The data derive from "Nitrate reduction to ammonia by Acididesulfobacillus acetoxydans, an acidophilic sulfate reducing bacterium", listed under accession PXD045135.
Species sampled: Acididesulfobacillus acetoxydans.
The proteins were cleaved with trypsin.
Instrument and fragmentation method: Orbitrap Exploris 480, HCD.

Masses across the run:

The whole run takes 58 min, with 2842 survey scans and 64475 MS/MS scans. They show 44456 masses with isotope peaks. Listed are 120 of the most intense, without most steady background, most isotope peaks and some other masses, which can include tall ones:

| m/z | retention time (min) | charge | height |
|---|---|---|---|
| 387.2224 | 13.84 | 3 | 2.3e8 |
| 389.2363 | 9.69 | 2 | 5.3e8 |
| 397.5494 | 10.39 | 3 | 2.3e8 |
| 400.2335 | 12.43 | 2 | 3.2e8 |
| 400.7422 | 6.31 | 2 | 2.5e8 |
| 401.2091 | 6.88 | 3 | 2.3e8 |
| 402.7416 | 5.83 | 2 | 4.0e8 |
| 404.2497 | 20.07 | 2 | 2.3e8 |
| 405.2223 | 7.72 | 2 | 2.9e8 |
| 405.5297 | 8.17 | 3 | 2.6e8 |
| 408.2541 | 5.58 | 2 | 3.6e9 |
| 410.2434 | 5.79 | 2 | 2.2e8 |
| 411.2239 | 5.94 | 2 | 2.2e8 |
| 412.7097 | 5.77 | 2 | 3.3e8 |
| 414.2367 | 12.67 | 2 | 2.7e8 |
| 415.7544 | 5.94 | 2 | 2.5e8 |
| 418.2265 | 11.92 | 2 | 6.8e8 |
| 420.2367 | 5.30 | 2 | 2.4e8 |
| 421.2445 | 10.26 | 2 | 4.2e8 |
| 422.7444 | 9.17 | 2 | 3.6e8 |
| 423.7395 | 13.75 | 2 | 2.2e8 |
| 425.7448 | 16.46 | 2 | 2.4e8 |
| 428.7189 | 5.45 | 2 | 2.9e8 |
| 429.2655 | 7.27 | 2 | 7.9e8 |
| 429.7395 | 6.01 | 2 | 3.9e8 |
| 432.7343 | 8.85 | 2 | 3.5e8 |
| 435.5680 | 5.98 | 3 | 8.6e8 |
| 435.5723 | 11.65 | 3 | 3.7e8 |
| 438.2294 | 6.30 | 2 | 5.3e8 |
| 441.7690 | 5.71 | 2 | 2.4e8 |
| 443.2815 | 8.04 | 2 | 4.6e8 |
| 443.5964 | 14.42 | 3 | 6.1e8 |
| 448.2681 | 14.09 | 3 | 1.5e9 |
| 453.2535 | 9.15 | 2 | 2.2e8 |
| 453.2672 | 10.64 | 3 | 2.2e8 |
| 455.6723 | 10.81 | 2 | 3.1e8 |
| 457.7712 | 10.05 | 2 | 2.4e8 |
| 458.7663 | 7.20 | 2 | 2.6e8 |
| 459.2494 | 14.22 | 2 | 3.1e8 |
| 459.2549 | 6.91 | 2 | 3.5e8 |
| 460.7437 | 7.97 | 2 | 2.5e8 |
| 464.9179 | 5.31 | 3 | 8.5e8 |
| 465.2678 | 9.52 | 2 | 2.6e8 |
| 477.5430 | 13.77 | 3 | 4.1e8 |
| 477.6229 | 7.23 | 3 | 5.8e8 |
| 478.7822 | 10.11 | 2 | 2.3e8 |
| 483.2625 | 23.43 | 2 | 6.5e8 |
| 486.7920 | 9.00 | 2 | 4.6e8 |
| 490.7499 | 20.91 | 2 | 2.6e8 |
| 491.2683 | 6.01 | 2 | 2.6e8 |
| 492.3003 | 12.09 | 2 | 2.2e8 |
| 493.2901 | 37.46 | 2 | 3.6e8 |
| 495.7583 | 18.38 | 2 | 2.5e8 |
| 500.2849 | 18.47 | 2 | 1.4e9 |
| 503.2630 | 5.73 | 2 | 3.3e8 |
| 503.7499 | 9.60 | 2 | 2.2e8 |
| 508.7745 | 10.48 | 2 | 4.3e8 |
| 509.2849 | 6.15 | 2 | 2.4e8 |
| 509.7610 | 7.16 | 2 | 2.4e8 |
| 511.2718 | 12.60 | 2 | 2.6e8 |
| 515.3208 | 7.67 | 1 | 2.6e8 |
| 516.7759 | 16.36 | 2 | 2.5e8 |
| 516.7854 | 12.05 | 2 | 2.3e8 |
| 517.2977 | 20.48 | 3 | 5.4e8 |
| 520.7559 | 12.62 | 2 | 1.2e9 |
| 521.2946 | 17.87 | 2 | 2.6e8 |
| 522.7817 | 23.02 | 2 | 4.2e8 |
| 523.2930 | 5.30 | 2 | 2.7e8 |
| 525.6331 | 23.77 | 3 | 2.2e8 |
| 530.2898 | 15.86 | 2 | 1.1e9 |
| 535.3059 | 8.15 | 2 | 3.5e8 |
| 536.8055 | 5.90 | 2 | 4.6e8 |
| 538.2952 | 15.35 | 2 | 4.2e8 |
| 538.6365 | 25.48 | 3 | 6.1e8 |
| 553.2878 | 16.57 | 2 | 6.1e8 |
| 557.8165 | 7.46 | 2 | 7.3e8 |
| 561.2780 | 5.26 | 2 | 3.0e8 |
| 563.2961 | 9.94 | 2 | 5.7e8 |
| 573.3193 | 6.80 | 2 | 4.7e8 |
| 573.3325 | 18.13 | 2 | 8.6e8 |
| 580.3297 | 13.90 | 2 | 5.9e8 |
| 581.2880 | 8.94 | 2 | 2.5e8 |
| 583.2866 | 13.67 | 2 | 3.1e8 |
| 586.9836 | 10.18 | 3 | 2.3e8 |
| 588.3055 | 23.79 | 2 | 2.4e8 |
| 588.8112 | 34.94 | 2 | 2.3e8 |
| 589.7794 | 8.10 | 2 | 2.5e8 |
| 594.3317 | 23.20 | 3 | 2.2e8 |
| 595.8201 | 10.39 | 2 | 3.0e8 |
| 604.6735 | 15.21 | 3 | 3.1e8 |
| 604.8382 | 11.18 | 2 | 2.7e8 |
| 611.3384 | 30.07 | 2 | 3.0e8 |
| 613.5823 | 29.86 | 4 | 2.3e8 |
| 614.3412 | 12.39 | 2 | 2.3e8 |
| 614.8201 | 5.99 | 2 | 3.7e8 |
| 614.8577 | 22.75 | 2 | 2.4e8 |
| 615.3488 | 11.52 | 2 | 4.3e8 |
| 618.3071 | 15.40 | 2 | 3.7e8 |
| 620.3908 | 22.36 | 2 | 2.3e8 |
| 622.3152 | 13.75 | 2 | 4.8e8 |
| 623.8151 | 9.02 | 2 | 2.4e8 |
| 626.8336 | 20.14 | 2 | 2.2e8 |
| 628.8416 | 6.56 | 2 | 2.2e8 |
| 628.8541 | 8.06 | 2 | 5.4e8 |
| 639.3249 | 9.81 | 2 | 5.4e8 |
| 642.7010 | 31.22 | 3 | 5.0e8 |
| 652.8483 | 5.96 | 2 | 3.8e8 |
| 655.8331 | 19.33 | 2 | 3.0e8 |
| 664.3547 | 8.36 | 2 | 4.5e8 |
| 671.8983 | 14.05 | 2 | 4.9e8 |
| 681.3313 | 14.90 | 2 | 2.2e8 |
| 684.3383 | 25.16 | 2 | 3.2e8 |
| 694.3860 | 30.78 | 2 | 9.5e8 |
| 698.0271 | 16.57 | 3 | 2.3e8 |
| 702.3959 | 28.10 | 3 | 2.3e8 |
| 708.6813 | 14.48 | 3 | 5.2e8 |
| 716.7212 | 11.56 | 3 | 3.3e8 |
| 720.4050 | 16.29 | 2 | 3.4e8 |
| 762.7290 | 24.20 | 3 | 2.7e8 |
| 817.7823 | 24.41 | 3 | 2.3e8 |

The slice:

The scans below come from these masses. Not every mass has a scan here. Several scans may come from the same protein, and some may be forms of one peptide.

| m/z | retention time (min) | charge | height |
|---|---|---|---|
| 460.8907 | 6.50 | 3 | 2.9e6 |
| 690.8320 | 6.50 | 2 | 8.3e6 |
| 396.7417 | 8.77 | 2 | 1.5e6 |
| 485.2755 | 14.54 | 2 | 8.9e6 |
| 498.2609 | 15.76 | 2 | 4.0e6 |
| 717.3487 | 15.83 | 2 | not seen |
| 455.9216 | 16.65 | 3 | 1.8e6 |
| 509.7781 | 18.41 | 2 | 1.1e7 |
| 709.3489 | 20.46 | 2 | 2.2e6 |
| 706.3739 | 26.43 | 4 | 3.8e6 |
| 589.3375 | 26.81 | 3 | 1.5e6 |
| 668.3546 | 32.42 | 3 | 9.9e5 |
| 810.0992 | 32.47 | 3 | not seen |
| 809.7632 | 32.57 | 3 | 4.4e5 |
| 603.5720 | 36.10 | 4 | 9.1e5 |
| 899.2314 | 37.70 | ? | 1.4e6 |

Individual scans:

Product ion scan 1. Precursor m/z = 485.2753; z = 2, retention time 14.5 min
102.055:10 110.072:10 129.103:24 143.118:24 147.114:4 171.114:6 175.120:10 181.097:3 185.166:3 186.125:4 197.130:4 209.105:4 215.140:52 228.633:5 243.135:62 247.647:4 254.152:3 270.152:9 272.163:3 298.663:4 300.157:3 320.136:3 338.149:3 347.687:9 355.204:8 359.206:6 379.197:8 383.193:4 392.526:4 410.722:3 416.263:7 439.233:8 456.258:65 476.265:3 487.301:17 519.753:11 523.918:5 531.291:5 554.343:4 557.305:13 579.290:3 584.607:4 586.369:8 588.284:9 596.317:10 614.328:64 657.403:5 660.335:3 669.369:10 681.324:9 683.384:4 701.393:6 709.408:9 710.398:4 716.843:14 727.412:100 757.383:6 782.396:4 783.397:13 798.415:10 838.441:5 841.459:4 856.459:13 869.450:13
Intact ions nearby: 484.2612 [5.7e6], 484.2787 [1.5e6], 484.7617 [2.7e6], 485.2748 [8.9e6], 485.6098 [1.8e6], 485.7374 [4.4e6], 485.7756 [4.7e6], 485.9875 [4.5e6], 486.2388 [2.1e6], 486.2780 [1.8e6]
Sequences that fit:
#1 LELGTPPSR (0.99)
Source protein: Ribonuclease 3 (rnc, A0A8S0VY80)
Ion assignments:
102.055 10 Imm-E
110.072 10 n/a
129.103 24 n/a
143.118 24 internal-LG-CO
147.114 4 n/a
171.114 6 internal-LG
175.120 10 y1
181.097 3 n/a
185.166 3 n/a
186.125 4 n/a
197.130 4 n/a
209.105 4 n/a
215.140 52 a2
228.633 5 y4^2
243.135 62 b2
247.647 4 n/a
254.152 3 internal-LGT-H2O
270.152 9 y5-H2O^2
272.163 3 internal-LGT
298.663 4 y6-H2O^2
300.157 3 internal-ELG
320.136 3 n/a
338.149 3 n/a
347.687 9 n/a
355.204 8 y7-H2O^2
359.206 6 y3
379.197 8 n/a
383.193 4 internal-TPPS
392.526 4 n/a
410.722 3 n/a
416.263 7 n/a
439.233 8 y4-NH3
456.258 65 y4
476.265 3 precursor-H2O^2
487.301 17 n/a
519.753 11 n/a
523.918 5 n/a
531.291 5 n/a
554.343 4 n/a
557.305 13 y5
579.290 3 n/a
584.607 4 n/a
586.369 8 n/a
588.284 9 n/a
596.317 10 y6-H2O
614.328 64 y6
657.403 5 n/a
660.335 3 n/a
669.369 10 n/a
681.324 9 n/a
683.384 4 n/a
701.393 6 n/a
709.408 9 y7-H2O
710.398 4 n/a
716.843 14 n/a
727.412 100 y7
757.383 6 n/a
782.396 4 n/a
783.397 13 n/a
798.415 10 n/a
838.441 5 y8-H2O
841.459 4 n/a
856.459 13 y8
869.450 13 n/a
Probable second peptide in the scan: RVIGQDEAVAAVAR, 3+, precursor 485.61. Ions: 416.263 y4, 487.301 y5, 554.343 b5, 586.369 y6, 657.403 y7, 669.369 b6, 798.415 b7, 869.450 b8

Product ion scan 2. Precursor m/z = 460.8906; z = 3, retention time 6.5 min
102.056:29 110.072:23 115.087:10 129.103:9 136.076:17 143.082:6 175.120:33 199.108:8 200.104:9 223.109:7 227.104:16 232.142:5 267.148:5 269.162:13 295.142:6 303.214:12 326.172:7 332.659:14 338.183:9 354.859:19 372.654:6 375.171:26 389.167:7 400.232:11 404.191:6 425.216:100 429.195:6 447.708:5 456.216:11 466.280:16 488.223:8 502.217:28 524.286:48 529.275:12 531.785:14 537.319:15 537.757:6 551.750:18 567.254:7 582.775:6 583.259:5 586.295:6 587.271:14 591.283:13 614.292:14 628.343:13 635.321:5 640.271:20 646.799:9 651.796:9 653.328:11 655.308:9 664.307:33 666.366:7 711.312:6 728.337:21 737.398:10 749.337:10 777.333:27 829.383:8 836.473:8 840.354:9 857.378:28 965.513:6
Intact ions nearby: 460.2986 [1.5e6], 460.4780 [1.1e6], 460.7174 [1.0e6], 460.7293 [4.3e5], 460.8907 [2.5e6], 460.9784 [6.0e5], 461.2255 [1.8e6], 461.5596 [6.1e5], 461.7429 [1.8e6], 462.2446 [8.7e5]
Sequences that fit:
#1 AQREENEVSYR (0.99)
Source protein: Ribonuclease 3 (rnc, A0A8S0VY80)
Ion assignments:
102.056 29 Imm-E
110.072 23 n/a
115.087 10 n/a
129.103 9 n/a
136.076 17 Imm-Y
143.082 6 n/a
175.120 33 y1
199.108 8 n/a
200.104 9 b2
223.109 7 n/a
227.104 16 n/a
232.142 5 n/a
267.148 5 n/a
269.162 13 n/a
295.142 6 n/a
303.214 12 n/a
326.172 7 n/a
332.659 14 n/a
338.183 9 y2
354.859 19 n/a
372.654 6 n/a
375.171 26 n/a
389.167 7 n/a
400.232 11 n/a
404.191 6 n/a
425.216 100 y3
429.195 6 b7^2
447.708 5 n/a
456.216 11 n/a
466.280 16 n/a
488.223 8 n/a
502.217 28 n/a
524.286 48 y4
529.275 12 n/a
531.785 14 n/a
537.319 15 n/a
537.757 6 n/a
551.750 18 n/a
567.254 7 n/a
582.775 6 y9-NH3^2
583.259 5 n/a
586.295 6 a5
587.271 14 n/a
591.283 13 y9^2
614.292 14 b5
628.343 13 n/a
635.321 5 y5-H2O
640.271 20 n/a
646.799 9 y10-NH3^2
651.796 9 n/a
653.328 11 y5
655.308 9 y10^2
664.307 33 n/a
666.366 7 n/a
711.312 6 b6-NH3
728.337 21 b6
737.398 10 n/a
749.337 10 n/a
777.333 27 n/a
829.383 8 a7
836.473 8 n/a
840.354 9 b7-NH3
857.378 28 b7
965.513 6 n/a

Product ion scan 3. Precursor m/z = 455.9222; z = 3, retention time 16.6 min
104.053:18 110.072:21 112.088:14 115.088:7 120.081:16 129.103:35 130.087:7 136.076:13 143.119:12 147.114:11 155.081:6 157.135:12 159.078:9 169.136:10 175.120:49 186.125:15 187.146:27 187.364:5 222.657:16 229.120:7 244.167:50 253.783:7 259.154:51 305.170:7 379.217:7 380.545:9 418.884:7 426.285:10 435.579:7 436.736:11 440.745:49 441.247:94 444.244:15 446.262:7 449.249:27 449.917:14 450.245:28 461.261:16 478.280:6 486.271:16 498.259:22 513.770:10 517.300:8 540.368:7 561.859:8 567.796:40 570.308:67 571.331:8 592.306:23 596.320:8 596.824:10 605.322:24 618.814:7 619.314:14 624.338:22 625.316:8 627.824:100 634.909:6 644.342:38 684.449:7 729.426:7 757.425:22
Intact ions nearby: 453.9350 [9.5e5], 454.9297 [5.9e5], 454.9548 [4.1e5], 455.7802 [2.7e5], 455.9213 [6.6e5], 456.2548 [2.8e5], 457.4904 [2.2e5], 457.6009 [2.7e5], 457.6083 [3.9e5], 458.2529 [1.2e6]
Sequences that fit:
#1 TLRDTGLMFRR (0.99)
Source protein: Transport permease protein (DEACI_1022, A0A8S0W748)
Ion assignments:
104.053 18 Imm-M
110.072 21 n/a
112.088 14 Imm-R-NH3
115.088 7 n/a
120.081 16 Imm-F
129.103 35 n/a
130.087 7 n/a
136.076 13 n/a
143.119 12 n/a
147.114 11 n/a
155.081 6 n/a
157.135 12 n/a
159.078 9 n/a
169.136 10 n/a
175.120 49 y1
186.125 15 b3^2
187.146 27 a2
187.364 5 n/a
222.657 16 n/a
229.120 7 n/a
244.167 50 n/a
253.783 7 n/a
259.154 51 n/a
305.170 7 y4^2
379.217 7 b7^2
380.545 9 n/a
418.884 7 n/a
426.285 10 n/a
435.579 7 n/a
436.736 11 n/a
440.745 49 y7^2
441.247 94 n/a
444.244 15 n/a
446.262 7 n/a
449.249 27 n/a
449.917 14 precursor-H2O^3
450.245 28 precursor-NH3^3
461.261 16 y3-NH3
478.280 6 n/a
486.271 16 b4
498.259 22 y8^2
513.770 10 n/a
517.300 8 n/a
540.368 7 n/a
561.859 8 n/a
567.796 40 y9-NH3^2
570.308 67 n/a
571.331 8 n/a
592.306 23 y4-NH3
596.320 8 b10^2
596.824 10 b10^2 iso1
605.322 24 n/a
618.814 7 n/a
619.314 14 n/a
624.338 22 y10-NH3^2
625.316 8 n/a
627.824 100 n/a
634.909 6 n/a
644.342 38 b6
684.449 7 n/a
729.426 7 a7
757.425 22 b7

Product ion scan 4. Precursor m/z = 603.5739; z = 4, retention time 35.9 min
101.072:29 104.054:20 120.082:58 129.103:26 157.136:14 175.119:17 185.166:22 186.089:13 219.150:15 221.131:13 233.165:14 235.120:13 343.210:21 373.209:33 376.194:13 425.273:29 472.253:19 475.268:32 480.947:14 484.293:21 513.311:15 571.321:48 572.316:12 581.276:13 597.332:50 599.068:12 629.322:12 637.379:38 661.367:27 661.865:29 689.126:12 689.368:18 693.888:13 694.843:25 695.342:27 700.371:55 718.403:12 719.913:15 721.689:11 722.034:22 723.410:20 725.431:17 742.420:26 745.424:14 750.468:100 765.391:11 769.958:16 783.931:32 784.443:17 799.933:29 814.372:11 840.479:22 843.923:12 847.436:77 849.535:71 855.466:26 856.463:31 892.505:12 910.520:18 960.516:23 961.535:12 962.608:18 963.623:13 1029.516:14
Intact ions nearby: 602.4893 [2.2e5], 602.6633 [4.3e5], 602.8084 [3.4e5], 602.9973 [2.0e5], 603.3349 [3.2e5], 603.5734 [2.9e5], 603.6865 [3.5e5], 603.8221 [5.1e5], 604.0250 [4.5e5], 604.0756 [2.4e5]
Sequences that fit:
#1 VRDLLQANIMDIVNKAEDPEK (0.90)
Source protein: PspA/IM30 family (DEACI_2451, A0A8S0WGD1)
Ion assignments:
101.072 29 Imm-Q
104.054 20 Imm-M
120.082 58 n/a
129.103 26 y1-H2O
157.136 14 n/a
175.119 17 n/a
185.166 22 n/a
186.089 13 n/a
219.150 15 n/a
221.131 13 n/a
233.165 14 n/a
235.120 13 n/a
343.210 21 a3
373.209 33 y3
376.194 13 n/a
425.273 29 n/a
472.253 19 n/a
475.268 32 n/a
480.947 14 n/a
484.293 21 b4
513.311 15 n/a
571.321 48 n/a
572.316 12 n/a
581.276 13 n/a
597.332 50 n/a
599.068 12 precursor-H2O^4
629.322 12 y11^2
637.379 38 n/a
661.367 27 n/a
661.865 29 n/a
689.126 12 n/a
689.368 18 n/a
693.888 13 n/a
694.843 25 y12^2
695.342 27 y12^2 iso1
700.371 55 n/a
718.403 12 n/a
719.913 15 n/a
721.689 11 n/a
722.034 22 n/a
723.410 20 n/a
725.431 17 b6
742.420 26 n/a
745.424 14 n/a
750.468 100 n/a
765.391 11 n/a
769.958 16 n/a
783.931 32 n/a
784.443 17 n/a
799.933 29 n/a
814.372 11 n/a
840.479 22 n/a
843.923 12 y15^2
847.436 77 n/a
849.535 71 n/a
855.466 26 n/a
856.463 31 n/a
892.505 12 b8-H2O
910.520 18 b8
960.516 23 n/a
961.535 12 n/a
962.608 18 n/a
963.623 13 n/a
1029.516 14 y9
Probable second peptide in the scan: RQLAPAIVLFEVEAPR, 3+, precursor 603.69. Ions: 175.119 y1, 472.253 y4, 571.321 y5, 637.379 b6, 750.468 b7, 847.436 y7, 849.535 b8, 960.516 y8

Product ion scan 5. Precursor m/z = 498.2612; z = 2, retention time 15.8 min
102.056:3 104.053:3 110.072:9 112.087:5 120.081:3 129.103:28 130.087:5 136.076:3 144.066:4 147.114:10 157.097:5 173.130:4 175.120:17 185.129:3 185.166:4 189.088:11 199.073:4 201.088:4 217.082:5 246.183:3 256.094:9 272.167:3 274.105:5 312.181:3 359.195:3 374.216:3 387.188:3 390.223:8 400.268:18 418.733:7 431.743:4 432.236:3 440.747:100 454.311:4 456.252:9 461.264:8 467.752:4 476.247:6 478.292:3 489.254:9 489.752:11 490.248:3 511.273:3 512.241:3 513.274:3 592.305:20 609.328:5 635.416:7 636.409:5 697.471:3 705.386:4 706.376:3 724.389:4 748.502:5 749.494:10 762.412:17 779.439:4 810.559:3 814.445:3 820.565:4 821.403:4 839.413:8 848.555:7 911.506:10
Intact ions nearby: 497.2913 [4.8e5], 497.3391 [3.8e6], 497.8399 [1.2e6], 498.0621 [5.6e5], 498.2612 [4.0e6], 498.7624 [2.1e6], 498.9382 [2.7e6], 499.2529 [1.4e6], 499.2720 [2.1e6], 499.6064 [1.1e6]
Relative to scan 3, the neutral mass is about 370.24 Da lighter. The peaks in common include that scan's y1 and y7^2. Moved by the same mass: scan 3's b6 to 274.105 (b3 here), b7 to 387.188 (b4 here).
Sequences that fit:
#1 DTGLMFRR (0.99)
Source protein: Transport permease protein (DEACI_1022, A0A8S0W748)
Ion assignments:
102.056 3 n/a
104.053 3 Imm-M
110.072 9 n/a
112.087 5 Imm-R-NH3
120.081 3 Imm-F
129.103 28 n/a
130.087 5 n/a
136.076 3 n/a
144.066 4 n/a
147.114 10 n/a
157.097 5 n/a
173.130 4 n/a
175.120 17 y1
185.129 3 n/a
185.166 4 n/a
189.088 11 a2
199.073 4 b2-H2O
201.088 4 n/a
217.082 5 b2
246.183 3 n/a
256.094 9 b3-H2O
272.167 3 n/a
274.105 5 b3
312.181 3 n/a
359.195 3 a4
374.216 3 n/a
387.188 3 b4
390.223 8 y6^2
400.268 18 n/a
418.733 7 n/a
431.743 4 y7-H2O^2
432.236 3 y7-NH3^2
440.747 100 y7^2
454.311 4 n/a
456.252 9 n/a
461.264 8 y3-NH3
467.752 4 n/a
476.247 6 n/a
478.292 3 y3
489.254 9 precursor-H2O^2
489.752 11 precursor-NH3^2
490.248 3 n/a
511.273 3 n/a
512.241 3 n/a
513.274 3 n/a
592.305 20 y4-NH3
609.328 5 y4
635.416 7 n/a
636.409 5 n/a
697.471 3 n/a
705.386 4 y5-NH3
706.376 3 n/a
724.389 4 n/a
748.502 5 n/a
749.494 10 n/a
762.412 17 y6-NH3
779.439 4 y6
810.559 3 n/a
814.445 3 n/a
820.565 4 n/a
821.403 4 b7
839.413 8 n/a
848.555 7 n/a
911.506 10 n/a

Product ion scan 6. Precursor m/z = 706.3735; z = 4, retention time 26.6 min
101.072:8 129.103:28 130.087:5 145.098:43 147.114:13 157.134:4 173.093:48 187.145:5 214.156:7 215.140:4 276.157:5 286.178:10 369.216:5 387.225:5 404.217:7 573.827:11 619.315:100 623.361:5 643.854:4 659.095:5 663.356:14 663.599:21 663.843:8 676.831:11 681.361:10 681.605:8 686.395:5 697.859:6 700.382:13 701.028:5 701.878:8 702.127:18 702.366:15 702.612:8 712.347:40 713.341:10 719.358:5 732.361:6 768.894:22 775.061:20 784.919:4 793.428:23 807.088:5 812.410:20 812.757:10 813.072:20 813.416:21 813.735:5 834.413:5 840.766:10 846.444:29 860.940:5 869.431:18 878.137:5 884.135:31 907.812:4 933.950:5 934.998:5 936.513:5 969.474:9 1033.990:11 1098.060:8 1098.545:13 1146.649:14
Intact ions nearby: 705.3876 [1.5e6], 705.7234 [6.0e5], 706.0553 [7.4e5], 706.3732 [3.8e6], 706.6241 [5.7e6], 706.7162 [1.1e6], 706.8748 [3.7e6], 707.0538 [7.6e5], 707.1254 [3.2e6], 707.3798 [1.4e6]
Sequences that fit:
#1 TALTLKKEAENSLADYRAQLSDQEK (0.99)
Source protein: PspA/IM30 family (DEACI_2451, A0A8S0WGD1)
Ion assignments:
101.072 8 Imm-Q
129.103 28 y1-H2O
130.087 5 y1-NH3
145.098 43 a2
147.114 13 y1
157.134 4 n/a
173.093 48 b2
187.145 5 internal-LT-CO
214.156 7 n/a
215.140 4 internal-LT
276.157 5 y2
286.178 10 b3
369.216 5 b4-H2O
387.225 5 b4
404.217 7 y3
573.827 11 n/a
619.315 100 y10^2
623.361 5 n/a
643.854 4 b12^2
659.095 5 n/a
663.356 14 y23^4
663.599 21 n/a
663.843 8 n/a
676.831 11 y11^2
681.361 10 n/a
681.605 8 n/a
686.395 5 n/a
697.859 6 n/a
700.382 13 n/a
701.028 5 n/a
701.878 8 precursor-H2O^4
702.127 18 precursor-H2O^4 iso1
702.366 15 n/a
702.612 8 n/a
712.347 40 y12^2
713.341 10 n/a
719.358 5 y6
732.361 6 y19^3
768.894 22 y13^2
775.061 20 y20^3
784.919 4 b15-NH3^2
793.428 23 b15^2
807.088 5 b22^3
812.410 20 y14^2
812.757 10 y21^3
813.072 20 n/a
813.416 21 n/a
813.735 5 n/a
834.413 5 n/a
840.766 10 n/a
846.444 29 y22^3
860.940 5 n/a
869.431 18 y15^2
878.137 5 n/a
884.135 31 y23^3
907.812 4 y24^3
933.950 5 y16^2
934.998 5 n/a
936.513 5 n/a
969.474 9 y17^2
1033.990 11 y18^2
1098.060 8 n/a
1098.545 13 n/a
1146.649 14 n/a

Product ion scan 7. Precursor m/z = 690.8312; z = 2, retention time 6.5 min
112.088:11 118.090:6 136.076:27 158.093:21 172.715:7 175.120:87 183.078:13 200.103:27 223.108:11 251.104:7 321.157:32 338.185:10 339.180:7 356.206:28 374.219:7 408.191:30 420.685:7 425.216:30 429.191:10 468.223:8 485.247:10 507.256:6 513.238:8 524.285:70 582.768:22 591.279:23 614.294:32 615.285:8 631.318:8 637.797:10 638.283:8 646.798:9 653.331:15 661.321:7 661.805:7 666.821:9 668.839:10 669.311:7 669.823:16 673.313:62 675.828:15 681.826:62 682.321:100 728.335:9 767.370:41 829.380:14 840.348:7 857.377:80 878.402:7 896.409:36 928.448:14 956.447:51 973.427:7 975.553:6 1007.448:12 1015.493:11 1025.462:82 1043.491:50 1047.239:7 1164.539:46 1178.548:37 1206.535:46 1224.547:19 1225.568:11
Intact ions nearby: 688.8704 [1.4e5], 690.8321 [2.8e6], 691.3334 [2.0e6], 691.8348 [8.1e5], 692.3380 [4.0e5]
The same neutral mass as scan 2, at another charge and at about the same time. The peaks in common include that scan's b7, b7^2, y1, y2, y3, y4, y5 and y9^2.
Sequences that fit:
#1 AQREENEVSYR (0.99)
Source protein: Ribonuclease 3 (rnc, A0A8S0VY80)
Ion assignments:
112.088 11 Imm-R-NH3
118.090 6 n/a
136.076 27 Imm-Y
158.093 21 y1-NH3
172.715 7 n/a
175.120 87 y1
183.078 13 b2-NH3
200.103 27 b2
223.108 11 internal-SY-CO
251.104 7 internal-SY
321.157 32 y2-NH3
338.185 10 y2
339.180 7 b3-NH3
356.206 28 b3
374.219 7 n/a
408.191 30 y3-NH3
420.685 7 b7-NH3^2
425.216 30 y3
429.191 10 b7^2
468.223 8 b4-NH3
485.247 10 b4
507.256 6 y4-NH3
513.238 8 y8^2
524.285 70 y4
582.768 22 y9-NH3^2
591.279 23 y9^2
614.294 32 b5
615.285 8 n/a
631.318 8 n/a
637.797 10 n/a
638.283 8 n/a
646.798 9 y10-NH3^2
653.331 15 y5
661.321 7 n/a
661.805 7 n/a
666.821 9 n/a
668.839 10 n/a
669.311 7 n/a
669.823 16 n/a
673.313 62 n/a
675.828 15 n/a
681.826 62 precursor-H2O^2
682.321 100 precursor-NH3^2
728.335 9 b6
767.370 41 y6
829.380 14 a7
840.348 7 b7-NH3
857.377 80 b7
878.402 7 y7-H2O
896.409 36 y7
928.448 14 a8
956.447 51 b8
973.427 7 n/a
975.553 6 n/a
1007.448 12 y8-H2O
1015.493 11 n/a
1025.462 82 y8
1043.491 50 b9
1047.239 7 n/a
1164.539 46 y9-NH3
1178.548 37 a10
1206.535 46 b10
1224.547 19 n/a
1225.568 11 n/a

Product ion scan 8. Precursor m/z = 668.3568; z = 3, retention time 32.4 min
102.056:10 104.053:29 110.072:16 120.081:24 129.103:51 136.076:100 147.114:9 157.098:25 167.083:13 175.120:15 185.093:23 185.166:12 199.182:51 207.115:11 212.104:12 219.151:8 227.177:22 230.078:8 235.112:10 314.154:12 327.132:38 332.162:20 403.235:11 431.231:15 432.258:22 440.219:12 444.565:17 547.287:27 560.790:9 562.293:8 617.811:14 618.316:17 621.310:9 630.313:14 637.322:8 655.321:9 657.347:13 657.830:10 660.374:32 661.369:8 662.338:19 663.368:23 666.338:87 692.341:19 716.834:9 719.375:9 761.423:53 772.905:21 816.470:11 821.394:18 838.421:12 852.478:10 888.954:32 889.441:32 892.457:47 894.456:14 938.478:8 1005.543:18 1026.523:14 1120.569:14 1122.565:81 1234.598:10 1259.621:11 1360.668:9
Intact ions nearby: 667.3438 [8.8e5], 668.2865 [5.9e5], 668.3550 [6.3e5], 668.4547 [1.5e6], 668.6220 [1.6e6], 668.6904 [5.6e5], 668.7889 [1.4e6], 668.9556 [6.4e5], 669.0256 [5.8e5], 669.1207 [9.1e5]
Sequences that fit:
#1 LLTMALTHPSYLFENPR (0.99)
Source protein: Ribonuclease 3 (rnc, A0A8S0VY80)
Ion assignments:
102.056 10 Imm-E
104.053 29 Imm-M
110.072 16 Imm-H
120.081 24 Imm-F
129.103 51 n/a
136.076 100 Imm-Y
147.114 9 n/a
157.098 25 n/a
167.083 13 n/a
175.120 15 y1
185.093 23 n/a
185.166 12 n/a
199.182 51 a2
207.115 11 n/a
212.104 12 n/a
219.151 8 n/a
227.177 22 b2
230.078 8 n/a
235.112 10 n/a
314.154 12 n/a
327.132 38 n/a
332.162 20 n/a
403.235 11 n/a
431.231 15 n/a
432.258 22 n/a
440.219 12 n/a
444.565 17 n/a
547.287 27 n/a
560.790 9 n/a
562.293 8 n/a
617.811 14 n/a
618.316 17 n/a
621.310 9 y10-H2O^2
630.313 14 y10^2
637.322 8 n/a
655.321 9 n/a
657.347 13 n/a
657.830 10 n/a
660.374 32 n/a
661.369 8 n/a
662.338 19 y5
663.368 23 n/a
666.338 87 n/a
692.341 19 n/a
716.834 9 n/a
719.375 9 n/a
761.423 53 n/a
772.905 21 y13^2
816.470 11 n/a
821.394 18 n/a
838.421 12 y14^2
852.478 10 n/a
888.954 32 y15^2
889.441 32 n/a
892.457 47 n/a
894.456 14 n/a
938.478 8 y7
1005.543 18 n/a
1026.523 14 n/a
1120.569 14 n/a
1122.565 81 y9
1234.598 10 n/a
1259.621 11 y10
1360.668 9 y11

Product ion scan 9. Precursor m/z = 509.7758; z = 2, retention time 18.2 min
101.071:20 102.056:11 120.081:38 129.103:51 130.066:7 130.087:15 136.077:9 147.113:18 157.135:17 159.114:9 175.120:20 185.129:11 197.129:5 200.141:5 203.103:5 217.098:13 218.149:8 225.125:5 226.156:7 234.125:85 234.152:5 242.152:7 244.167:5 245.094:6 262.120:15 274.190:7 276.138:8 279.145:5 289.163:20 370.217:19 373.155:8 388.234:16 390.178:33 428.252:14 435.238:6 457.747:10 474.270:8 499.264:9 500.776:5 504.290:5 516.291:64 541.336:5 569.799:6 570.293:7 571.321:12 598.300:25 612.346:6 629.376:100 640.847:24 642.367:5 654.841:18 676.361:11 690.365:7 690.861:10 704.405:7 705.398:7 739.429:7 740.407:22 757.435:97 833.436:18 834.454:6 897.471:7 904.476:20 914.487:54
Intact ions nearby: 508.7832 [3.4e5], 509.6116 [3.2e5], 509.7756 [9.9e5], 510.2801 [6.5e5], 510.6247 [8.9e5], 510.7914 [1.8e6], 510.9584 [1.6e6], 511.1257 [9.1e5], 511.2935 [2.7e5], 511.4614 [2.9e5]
Sequences that fit:
#1 NFQIQVNR (0.99)
Source protein: PspA/IM30 family (DEACI_2451, A0A8S0WGD1)
Ion assignments:
101.071 20 Imm-Q
102.056 11 n/a
120.081 38 Imm-F
129.103 51 n/a
130.066 7 n/a
130.087 15 n/a
136.077 9 n/a
147.113 18 n/a
157.135 17 n/a
159.114 9 n/a
175.120 20 y1
185.129 11 n/a
197.129 5 n/a
200.141 5 n/a
203.103 5 n/a
217.098 13 n/a
218.149 8 n/a
225.125 5 n/a
226.156 7 n/a
234.125 85 a2
234.152 5 n/a
242.152 7 internal-QI
244.167 5 n/a
245.094 6 b2-NH3
262.120 15 b2
274.190 7 n/a
276.138 8 internal-FQ
279.145 5 n/a
289.163 20 y2
370.217 19 n/a
373.155 8 b3-NH3
388.234 16 y3
390.178 33 b3
428.252 14 n/a
435.238 6 n/a
457.747 10 n/a
474.270 8 n/a
499.264 9 y4-NH3
500.776 5 precursor-H2O^2
504.290 5 n/a
516.291 64 y4
541.336 5 n/a
569.799 6 n/a
570.293 7 n/a
571.321 12 n/a
598.300 25 n/a
612.346 6 y5-NH3
629.376 100 y5
640.847 24 n/a
642.367 5 n/a
654.841 18 n/a
676.361 11 n/a
690.365 7 n/a
690.861 10 n/a
704.405 7 n/a
705.398 7 n/a
739.429 7 n/a
740.407 22 y6-NH3
757.435 97 y6
833.436 18 n/a
834.454 6 n/a
897.471 7 n/a
904.476 20 n/a
914.487 54 n/a

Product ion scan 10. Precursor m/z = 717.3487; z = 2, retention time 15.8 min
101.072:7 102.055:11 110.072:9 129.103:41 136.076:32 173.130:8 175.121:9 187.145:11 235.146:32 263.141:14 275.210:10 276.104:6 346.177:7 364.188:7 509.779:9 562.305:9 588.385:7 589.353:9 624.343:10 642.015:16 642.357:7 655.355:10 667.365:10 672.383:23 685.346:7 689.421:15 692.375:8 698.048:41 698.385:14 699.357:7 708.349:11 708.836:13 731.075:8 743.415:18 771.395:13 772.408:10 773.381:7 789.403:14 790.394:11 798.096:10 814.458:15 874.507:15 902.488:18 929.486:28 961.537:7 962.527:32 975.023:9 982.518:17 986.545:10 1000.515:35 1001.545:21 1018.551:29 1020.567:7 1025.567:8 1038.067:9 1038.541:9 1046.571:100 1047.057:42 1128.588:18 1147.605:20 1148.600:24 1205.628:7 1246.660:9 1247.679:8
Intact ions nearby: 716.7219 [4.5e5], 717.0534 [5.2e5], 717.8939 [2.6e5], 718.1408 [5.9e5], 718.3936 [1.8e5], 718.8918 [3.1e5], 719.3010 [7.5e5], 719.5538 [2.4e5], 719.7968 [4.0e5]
Sequences that fit:
#1 SAM[Oxidation]GAADAAGQALGAR (0.90)
Source protein: O-antigen ligase-related protein (DEACI_0241, A0A8S0Y1L6)
Ion assignments:
101.072 7 Imm-Q
102.055 11 n/a
110.072 9 n/a
129.103 41 n/a
136.076 32 n/a
173.130 8 n/a
175.121 9 y1
187.145 11 n/a
235.146 32 n/a
263.141 14 n/a
275.210 10 n/a
276.104 6 n/a
346.177 7 n/a
364.188 7 n/a
509.779 9 n/a
562.305 9 n/a
588.385 7 n/a
589.353 9 n/a
624.343 10 n/a
642.015 16 n/a
642.357 7 n/a
655.355 10 y7-NH3
667.365 10 n/a
672.383 23 y7
685.346 7 precursor-CH4SO^2
689.421 15 n/a
692.375 8 n/a
698.048 41 n/a
698.385 14 n/a
699.357 7 n/a
708.349 11 precursor-H2O^2
708.836 13 precursor-NH3^2
731.075 8 n/a
743.415 18 y8
771.395 13 n/a
772.408 10 n/a
773.381 7 n/a
789.403 14 n/a
790.394 11 n/a
798.096 10 n/a
814.458 15 y9
874.507 15 n/a
902.488 18 n/a
929.486 28 y10
961.537 7 n/a
962.527 32 n/a
975.023 9 n/a
982.518 17 y11-H2O
986.545 10 n/a
1000.515 35 y11
1001.545 21 n/a
1018.551 29 n/a
1020.567 7 n/a
1025.567 8 n/a
1038.067 9 n/a
1038.541 9 n/a
1046.571 100 n/a
1047.057 42 n/a
1128.588 18 y13
1147.605 20 n/a
1148.600 24 n/a
1205.628 7 n/a
1246.660 9 n/a
1247.679 8 n/a
Probable second peptide in the scan: VTKEETTIVEGSGQTAEIKK, 3+, precursor 716.72. Ions: 275.210 y2, 689.421 y6, 789.403 b7, 874.507 y8, 902.488 b8, 961.537 y9, 1147.605 y11

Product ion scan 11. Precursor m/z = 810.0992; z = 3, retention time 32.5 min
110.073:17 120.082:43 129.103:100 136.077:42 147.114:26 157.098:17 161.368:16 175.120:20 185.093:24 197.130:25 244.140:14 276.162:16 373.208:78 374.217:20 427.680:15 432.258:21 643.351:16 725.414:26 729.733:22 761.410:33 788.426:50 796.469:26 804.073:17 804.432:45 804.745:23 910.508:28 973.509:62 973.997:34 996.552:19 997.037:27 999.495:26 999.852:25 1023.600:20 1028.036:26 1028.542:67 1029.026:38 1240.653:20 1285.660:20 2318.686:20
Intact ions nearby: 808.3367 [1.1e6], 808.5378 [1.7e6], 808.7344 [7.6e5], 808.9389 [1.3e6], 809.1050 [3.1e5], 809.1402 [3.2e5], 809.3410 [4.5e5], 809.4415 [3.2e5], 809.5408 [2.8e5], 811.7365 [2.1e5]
Sequences that fit:
#1 VRDLLQANIM[Oxidation]DIVNKAEDPEK picked at isotope +1 (0.90)
Source protein: PspA/IM30 family (DEACI_2451, A0A8S0WGD1)
Ion assignments:
110.073 17 n/a
120.082 43 n/a
129.103 100 y1-H2O
136.077 42 n/a
147.114 26 y1
157.098 17 n/a
161.368 16 n/a
175.120 20 n/a
185.093 24 n/a
197.130 25 n/a
244.140 14 n/a
276.162 16 n/a
373.208 78 y3
374.217 20 n/a
427.680 15 n/a
432.258 21 n/a
643.351 16 n/a
725.414 26 n/a
729.733 22 n/a
761.410 33 n/a
788.426 50 precursor-CH4SO^3
796.469 26 b7
804.073 17 precursor-NH3^3
804.432 45 n/a
804.745 23 n/a
910.508 28 b8
973.509 62 n/a
973.997 34 n/a
996.552 19 n/a
997.037 27 y18-CH4SO^2
999.495 26 n/a
999.852 25 n/a
1023.600 20 b9
1028.036 26 b18^2
1028.542 67 b18^2 iso1
1029.026 38 y18^2
1240.653 20 n/a
1285.660 20 b11
2318.686 20 n/a

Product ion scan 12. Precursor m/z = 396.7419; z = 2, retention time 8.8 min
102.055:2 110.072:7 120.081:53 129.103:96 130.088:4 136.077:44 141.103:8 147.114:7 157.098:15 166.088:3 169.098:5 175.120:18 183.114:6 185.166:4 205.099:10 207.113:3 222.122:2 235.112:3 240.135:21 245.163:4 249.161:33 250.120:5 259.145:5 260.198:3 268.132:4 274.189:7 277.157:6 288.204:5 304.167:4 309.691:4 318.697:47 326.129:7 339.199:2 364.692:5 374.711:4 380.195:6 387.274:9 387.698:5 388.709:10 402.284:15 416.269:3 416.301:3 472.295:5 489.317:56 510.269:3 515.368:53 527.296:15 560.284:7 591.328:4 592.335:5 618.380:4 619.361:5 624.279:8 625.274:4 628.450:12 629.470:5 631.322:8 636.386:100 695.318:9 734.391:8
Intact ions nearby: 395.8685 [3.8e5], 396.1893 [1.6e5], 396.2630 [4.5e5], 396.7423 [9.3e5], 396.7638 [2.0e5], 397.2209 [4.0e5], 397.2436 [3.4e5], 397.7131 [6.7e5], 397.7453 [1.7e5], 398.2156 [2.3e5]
Sequences that fit:
#1 GVFSKVR (0.98)
Source protein: PspA/IM30 family (DEACI_2451, A0A8S0WGD1)
Ion assignments:
102.055 2 n/a
110.072 7 n/a
120.081 53 Imm-F
129.103 96 a2
130.088 4 n/a
136.077 44 n/a
141.103 8 n/a
147.114 7 n/a
157.098 15 b2
166.088 3 n/a
169.098 5 n/a
175.120 18 y1
183.114 6 n/a
185.166 4 n/a
205.099 10 n/a
207.113 3 n/a
222.122 2 n/a
235.112 3 n/a
240.135 21 n/a
245.163 4 y4^2
249.161 33 n/a
250.120 5 n/a
259.145 5 n/a
260.198 3 n/a
268.132 4 n/a
274.189 7 y2
277.157 6 n/a
288.204 5 n/a
304.167 4 b3
309.691 4 y5-H2O^2
318.697 47 y5^2
326.129 7 n/a
339.199 2 n/a
364.692 5 n/a
374.711 4 n/a
380.195 6 n/a
387.274 9 n/a
387.698 5 n/a
388.709 10 n/a
402.284 15 y3
416.269 3 n/a
416.301 3 n/a
472.295 5 y4-NH3
489.317 56 y4
510.269 3 n/a
515.368 53 n/a
527.296 15 n/a
560.284 7 n/a
591.328 4 n/a
592.335 5 n/a
618.380 4 y5-H2O
619.361 5 y5-NH3
624.279 8 n/a
625.274 4 n/a
628.450 12 n/a
629.470 5 n/a
631.322 8 n/a
636.386 100 y5
695.318 9 n/a
734.391 8 n/a

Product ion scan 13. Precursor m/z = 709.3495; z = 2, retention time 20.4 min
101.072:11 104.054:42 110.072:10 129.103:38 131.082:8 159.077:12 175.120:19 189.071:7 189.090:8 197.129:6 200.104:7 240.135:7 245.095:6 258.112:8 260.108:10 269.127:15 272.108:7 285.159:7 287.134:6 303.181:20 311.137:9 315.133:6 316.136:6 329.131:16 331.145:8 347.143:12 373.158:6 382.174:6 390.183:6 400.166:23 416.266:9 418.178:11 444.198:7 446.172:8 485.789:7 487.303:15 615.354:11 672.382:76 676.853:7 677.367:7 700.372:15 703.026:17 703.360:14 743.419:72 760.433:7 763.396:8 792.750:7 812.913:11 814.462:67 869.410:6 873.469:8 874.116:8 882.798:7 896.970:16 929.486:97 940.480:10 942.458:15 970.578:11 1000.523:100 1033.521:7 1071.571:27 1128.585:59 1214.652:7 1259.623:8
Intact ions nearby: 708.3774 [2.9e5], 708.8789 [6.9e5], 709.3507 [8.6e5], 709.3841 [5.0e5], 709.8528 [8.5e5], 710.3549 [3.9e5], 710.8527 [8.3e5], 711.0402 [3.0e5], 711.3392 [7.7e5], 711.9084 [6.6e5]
Against scan 10, this peptide measures about 16.00 Da lighter. The peaks in common include scan 10's y1, y7, y8, y9, y10, y11 and y13.
Sequences that fit:
#1 SAMGAADAAGQALGAR (0.99)
Source protein: O-antigen ligase-related protein (DEACI_0241, A0A8S0Y1L6)
Ion assignments:
101.072 11 Imm-Q
104.054 42 Imm-M
110.072 10 n/a
129.103 38 n/a
131.082 8 a2
159.077 12 b2
175.120 19 y1
189.071 7 internal-MG
189.090 8 n/a
197.129 6 n/a
200.104 7 internal-QA
240.135 7 n/a
245.095 6 n/a
258.112 8 internal-AAD
260.108 10 internal-AMG
269.127 15 n/a
272.108 7 b3-H2O
285.159 7 n/a
287.134 6 n/a
303.181 20 y3
311.137 9 n/a
315.133 6 internal-GAAD
316.136 6 n/a
329.131 16 b4-H2O
331.145 8 internal-AMGA
347.143 12 b4
373.158 6 n/a
382.174 6 n/a
390.183 6 a5
400.166 23 b5-H2O
416.266 9 y4
418.178 11 b5
444.198 7 n/a
446.172 8 n/a
485.789 7 n/a
487.303 15 y5
615.354 11 y6
672.382 76 y7
676.853 7 n/a
677.367 7 n/a
700.372 15 n/a
703.026 17 n/a
703.360 14 n/a
743.419 72 y8
760.433 7 n/a
763.396 8 n/a
792.750 7 n/a
812.913 11 n/a
814.462 67 y9
869.410 6 n/a
873.469 8 n/a
874.116 8 n/a
882.798 7 n/a
896.970 16 n/a
929.486 97 y10
940.480 10 n/a
942.458 15 n/a
970.578 11 n/a
1000.523 100 y11
1033.521 7 n/a
1071.571 27 y12
1128.585 59 y13
1214.652 7 n/a
1259.623 8 y14

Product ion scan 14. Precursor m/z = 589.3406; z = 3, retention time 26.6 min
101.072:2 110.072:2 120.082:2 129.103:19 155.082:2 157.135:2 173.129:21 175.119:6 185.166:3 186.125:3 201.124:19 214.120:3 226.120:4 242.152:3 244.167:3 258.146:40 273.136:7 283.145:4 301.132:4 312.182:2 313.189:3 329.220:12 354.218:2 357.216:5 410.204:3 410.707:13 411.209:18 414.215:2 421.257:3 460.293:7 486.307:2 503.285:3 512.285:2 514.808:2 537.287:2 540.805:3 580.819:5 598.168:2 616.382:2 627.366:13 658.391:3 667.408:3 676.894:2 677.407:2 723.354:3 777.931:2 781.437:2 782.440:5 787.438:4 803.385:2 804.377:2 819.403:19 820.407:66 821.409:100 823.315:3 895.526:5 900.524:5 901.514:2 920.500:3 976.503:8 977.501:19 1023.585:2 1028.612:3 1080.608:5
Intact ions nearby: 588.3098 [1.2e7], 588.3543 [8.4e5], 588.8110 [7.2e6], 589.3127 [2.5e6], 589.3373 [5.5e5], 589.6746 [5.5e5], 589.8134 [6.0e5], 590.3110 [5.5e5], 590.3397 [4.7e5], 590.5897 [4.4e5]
Sequences that fit:
#1 NWIVPQKLEATPTIR (0.90)
Source protein: O-antigen ligase-related protein (DEACI_0241, A0A8S0Y1L6)
Ion assignments:
101.072 2 Imm-Q
110.072 2 n/a
120.082 2 n/a
129.103 19 n/a
155.082 2 n/a
157.135 2 n/a
173.129 21 n/a
175.119 6 y1
185.166 3 n/a
186.125 3 y3-H2O^2
201.124 19 n/a
214.120 3 n/a
226.120 4 n/a
242.152 3 n/a
244.167 3 n/a
258.146 40 n/a
273.136 7 a2
283.145 4 n/a
301.132 4 b2
312.182 2 n/a
313.189 3 n/a
329.220 12 n/a
354.218 2 n/a
357.216 5 n/a
410.204 3 n/a
410.707 13 n/a
411.209 18 n/a
414.215 2 b3
421.257 3 n/a
460.293 7 n/a
486.307 2 y4
503.285 3 n/a
512.285 2 n/a
514.808 2 y9^2
537.287 2 n/a
540.805 3 n/a
580.819 5 n/a
598.168 2 n/a
616.382 2 n/a
627.366 13 y11^2
658.391 3 y6
667.408 3 n/a
676.894 2 y12^2
677.407 2 n/a
723.354 3 n/a
777.931 2 n/a
781.437 2 n/a
782.440 5 n/a
787.438 4 y7
803.385 2 n/a
804.377 2 n/a
819.403 19 n/a
820.407 66 n/a
821.409 100 n/a
823.315 3 n/a
895.526 5 n/a
900.524 5 y8
901.514 2 n/a
920.500 3 n/a
976.503 8 n/a
977.501 19 n/a
1023.585 2 n/a
1028.612 3 y9
1080.608 5 n/a
Probable second peptide in the scan: SLGVPGEDVFR, 2+, precursor 588.31. Ions: 201.124 b2, 258.146 b3, 357.216 b4, 421.257 y3, 819.403 y7

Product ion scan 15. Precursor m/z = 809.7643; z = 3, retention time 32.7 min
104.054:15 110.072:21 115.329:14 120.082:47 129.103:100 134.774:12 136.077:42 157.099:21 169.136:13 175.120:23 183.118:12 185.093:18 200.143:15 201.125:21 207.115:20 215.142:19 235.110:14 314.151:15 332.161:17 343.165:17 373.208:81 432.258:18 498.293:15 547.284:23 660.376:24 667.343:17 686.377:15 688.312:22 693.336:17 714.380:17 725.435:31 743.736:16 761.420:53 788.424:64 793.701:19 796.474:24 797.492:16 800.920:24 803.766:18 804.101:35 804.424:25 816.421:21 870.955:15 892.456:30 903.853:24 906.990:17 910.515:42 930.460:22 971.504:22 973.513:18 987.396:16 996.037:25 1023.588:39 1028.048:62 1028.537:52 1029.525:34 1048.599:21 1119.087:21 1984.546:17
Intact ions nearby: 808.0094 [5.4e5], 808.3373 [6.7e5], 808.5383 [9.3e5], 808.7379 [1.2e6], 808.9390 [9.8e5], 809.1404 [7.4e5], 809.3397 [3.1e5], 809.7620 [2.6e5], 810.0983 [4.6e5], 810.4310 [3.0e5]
Compared with scan 4, the neutral mass is about 16.00 Da heavier. Recurring here: that scan's b6, b8, y3 and y9.
Sequences that fit:
#1 VRDLLQANIM[Oxidation]DIVNKAEDPEK (0.90)
Source protein: PspA/IM30 family (DEACI_2451, A0A8S0WGD1)
Ion assignments:
104.054 15 Imm-M
110.072 21 n/a
115.329 14 n/a
120.082 47 n/a
129.103 100 y1-H2O
134.774 12 n/a
136.077 42 n/a
157.099 21 n/a
169.136 13 n/a
175.120 23 n/a
183.118 12 n/a
185.093 18 n/a
200.143 15 n/a
201.125 21 n/a
207.115 20 n/a
215.142 19 n/a
235.110 14 n/a
314.151 15 n/a
332.161 17 n/a
343.165 17 n/a
373.208 81 y3
432.258 18 n/a
498.293 15 n/a
547.284 23 n/a
660.376 24 n/a
667.343 17 n/a
686.377 15 n/a
688.312 22 y6
693.336 17 n/a
714.380 17 n/a
725.435 31 b6
743.736 16 n/a
761.420 53 n/a
788.424 64 precursor-CH4SO^3
793.701 19 n/a
796.474 24 b7
797.492 16 n/a
800.920 24 n/a
803.766 18 precursor-H2O^3
804.101 35 precursor-NH3^3
804.424 25 n/a
816.421 21 y7
870.955 15 n/a
892.456 30 n/a
903.853 24 n/a
906.990 17 n/a
910.515 42 b8
930.460 22 y8
971.504 22 n/a
973.513 18 n/a
987.396 16 n/a
996.037 25 n/a
1023.588 39 b9
1028.048 62 b18^2
1028.537 52 n/a
1029.525 34 y9
1048.599 21 n/a
1119.087 21 n/a
1984.546 17 n/a

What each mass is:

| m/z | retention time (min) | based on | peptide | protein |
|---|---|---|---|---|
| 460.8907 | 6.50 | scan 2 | AQREENEVSYR | rnc |
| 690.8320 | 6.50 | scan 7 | AQREENEVSYR | rnc |
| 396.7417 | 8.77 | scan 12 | GVFSKVR | PspA/IM30 family (A0A8S0WGD1) |
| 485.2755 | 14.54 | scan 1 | LELGTPPSR | rnc |
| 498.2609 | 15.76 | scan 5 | DTGLMFRR | Transport permease protein (A0A8S0W748) |
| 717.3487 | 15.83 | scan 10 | SAM[Oxidation]GAADAAGQALGAR | O-antigen ligase-related protein (A0A8S0Y1L6) |
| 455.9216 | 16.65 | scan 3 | TLRDTGLMFRR | Transport permease protein (A0A8S0W748) |
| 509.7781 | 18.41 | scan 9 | NFQIQVNR | PspA/IM30 family (A0A8S0WGD1) |
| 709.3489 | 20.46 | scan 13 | SAMGAADAAGQALGAR | O-antigen ligase-related protein (A0A8S0Y1L6) |
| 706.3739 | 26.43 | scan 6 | TALTLKKEAENSLADYRAQLSDQEK | PspA/IM30 family (A0A8S0WGD1) |
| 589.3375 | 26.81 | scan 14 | NWIVPQKLEATPTIR | O-antigen ligase-related protein (A0A8S0Y1L6) |
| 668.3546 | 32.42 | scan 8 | LLTMALTHPSYLFENPR | rnc |
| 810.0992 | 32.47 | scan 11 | VRDLLQANIM[Oxidation]DIVNKAEDPEK picked at isotope +1 | PspA/IM30 family (A0A8S0WGD1) |
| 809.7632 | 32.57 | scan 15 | VRDLLQANIM[Oxidation]DIVNKAEDPEK | PspA/IM30 family (A0A8S0WGD1) |
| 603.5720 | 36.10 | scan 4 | VRDLLQANIMDIVNKAEDPEK | PspA/IM30 family (A0A8S0WGD1) |
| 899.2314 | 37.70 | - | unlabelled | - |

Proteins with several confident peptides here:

- Scans 1, 2, 7 and 8: 3 peptides of Ribonuclease 3 (rnc, A0A8S0VY80). These scans cover residues 33-58 and 190-200 of its 253 residues.
- Scans 3 and 5: 2 peptides of Transport permease protein (DEACI_1022, A0A8S0W748). These scans cover residues 6-16 of its 256 residues.
- Scans 4, 6, 9, 11, 12 and 15: 4 peptides of PspA/IM30 family (DEACI_2451, A0A8S0WGD1). These scans cover residues 16-41, 56-63 and 103-127 of its 239 residues.
- Scans 10, 13 and 14: 2 peptides of O-antigen ligase-related protein (DEACI_0241, A0A8S0Y1L6). These scans cover residues 565-580 and 729-743 of its 820 residues.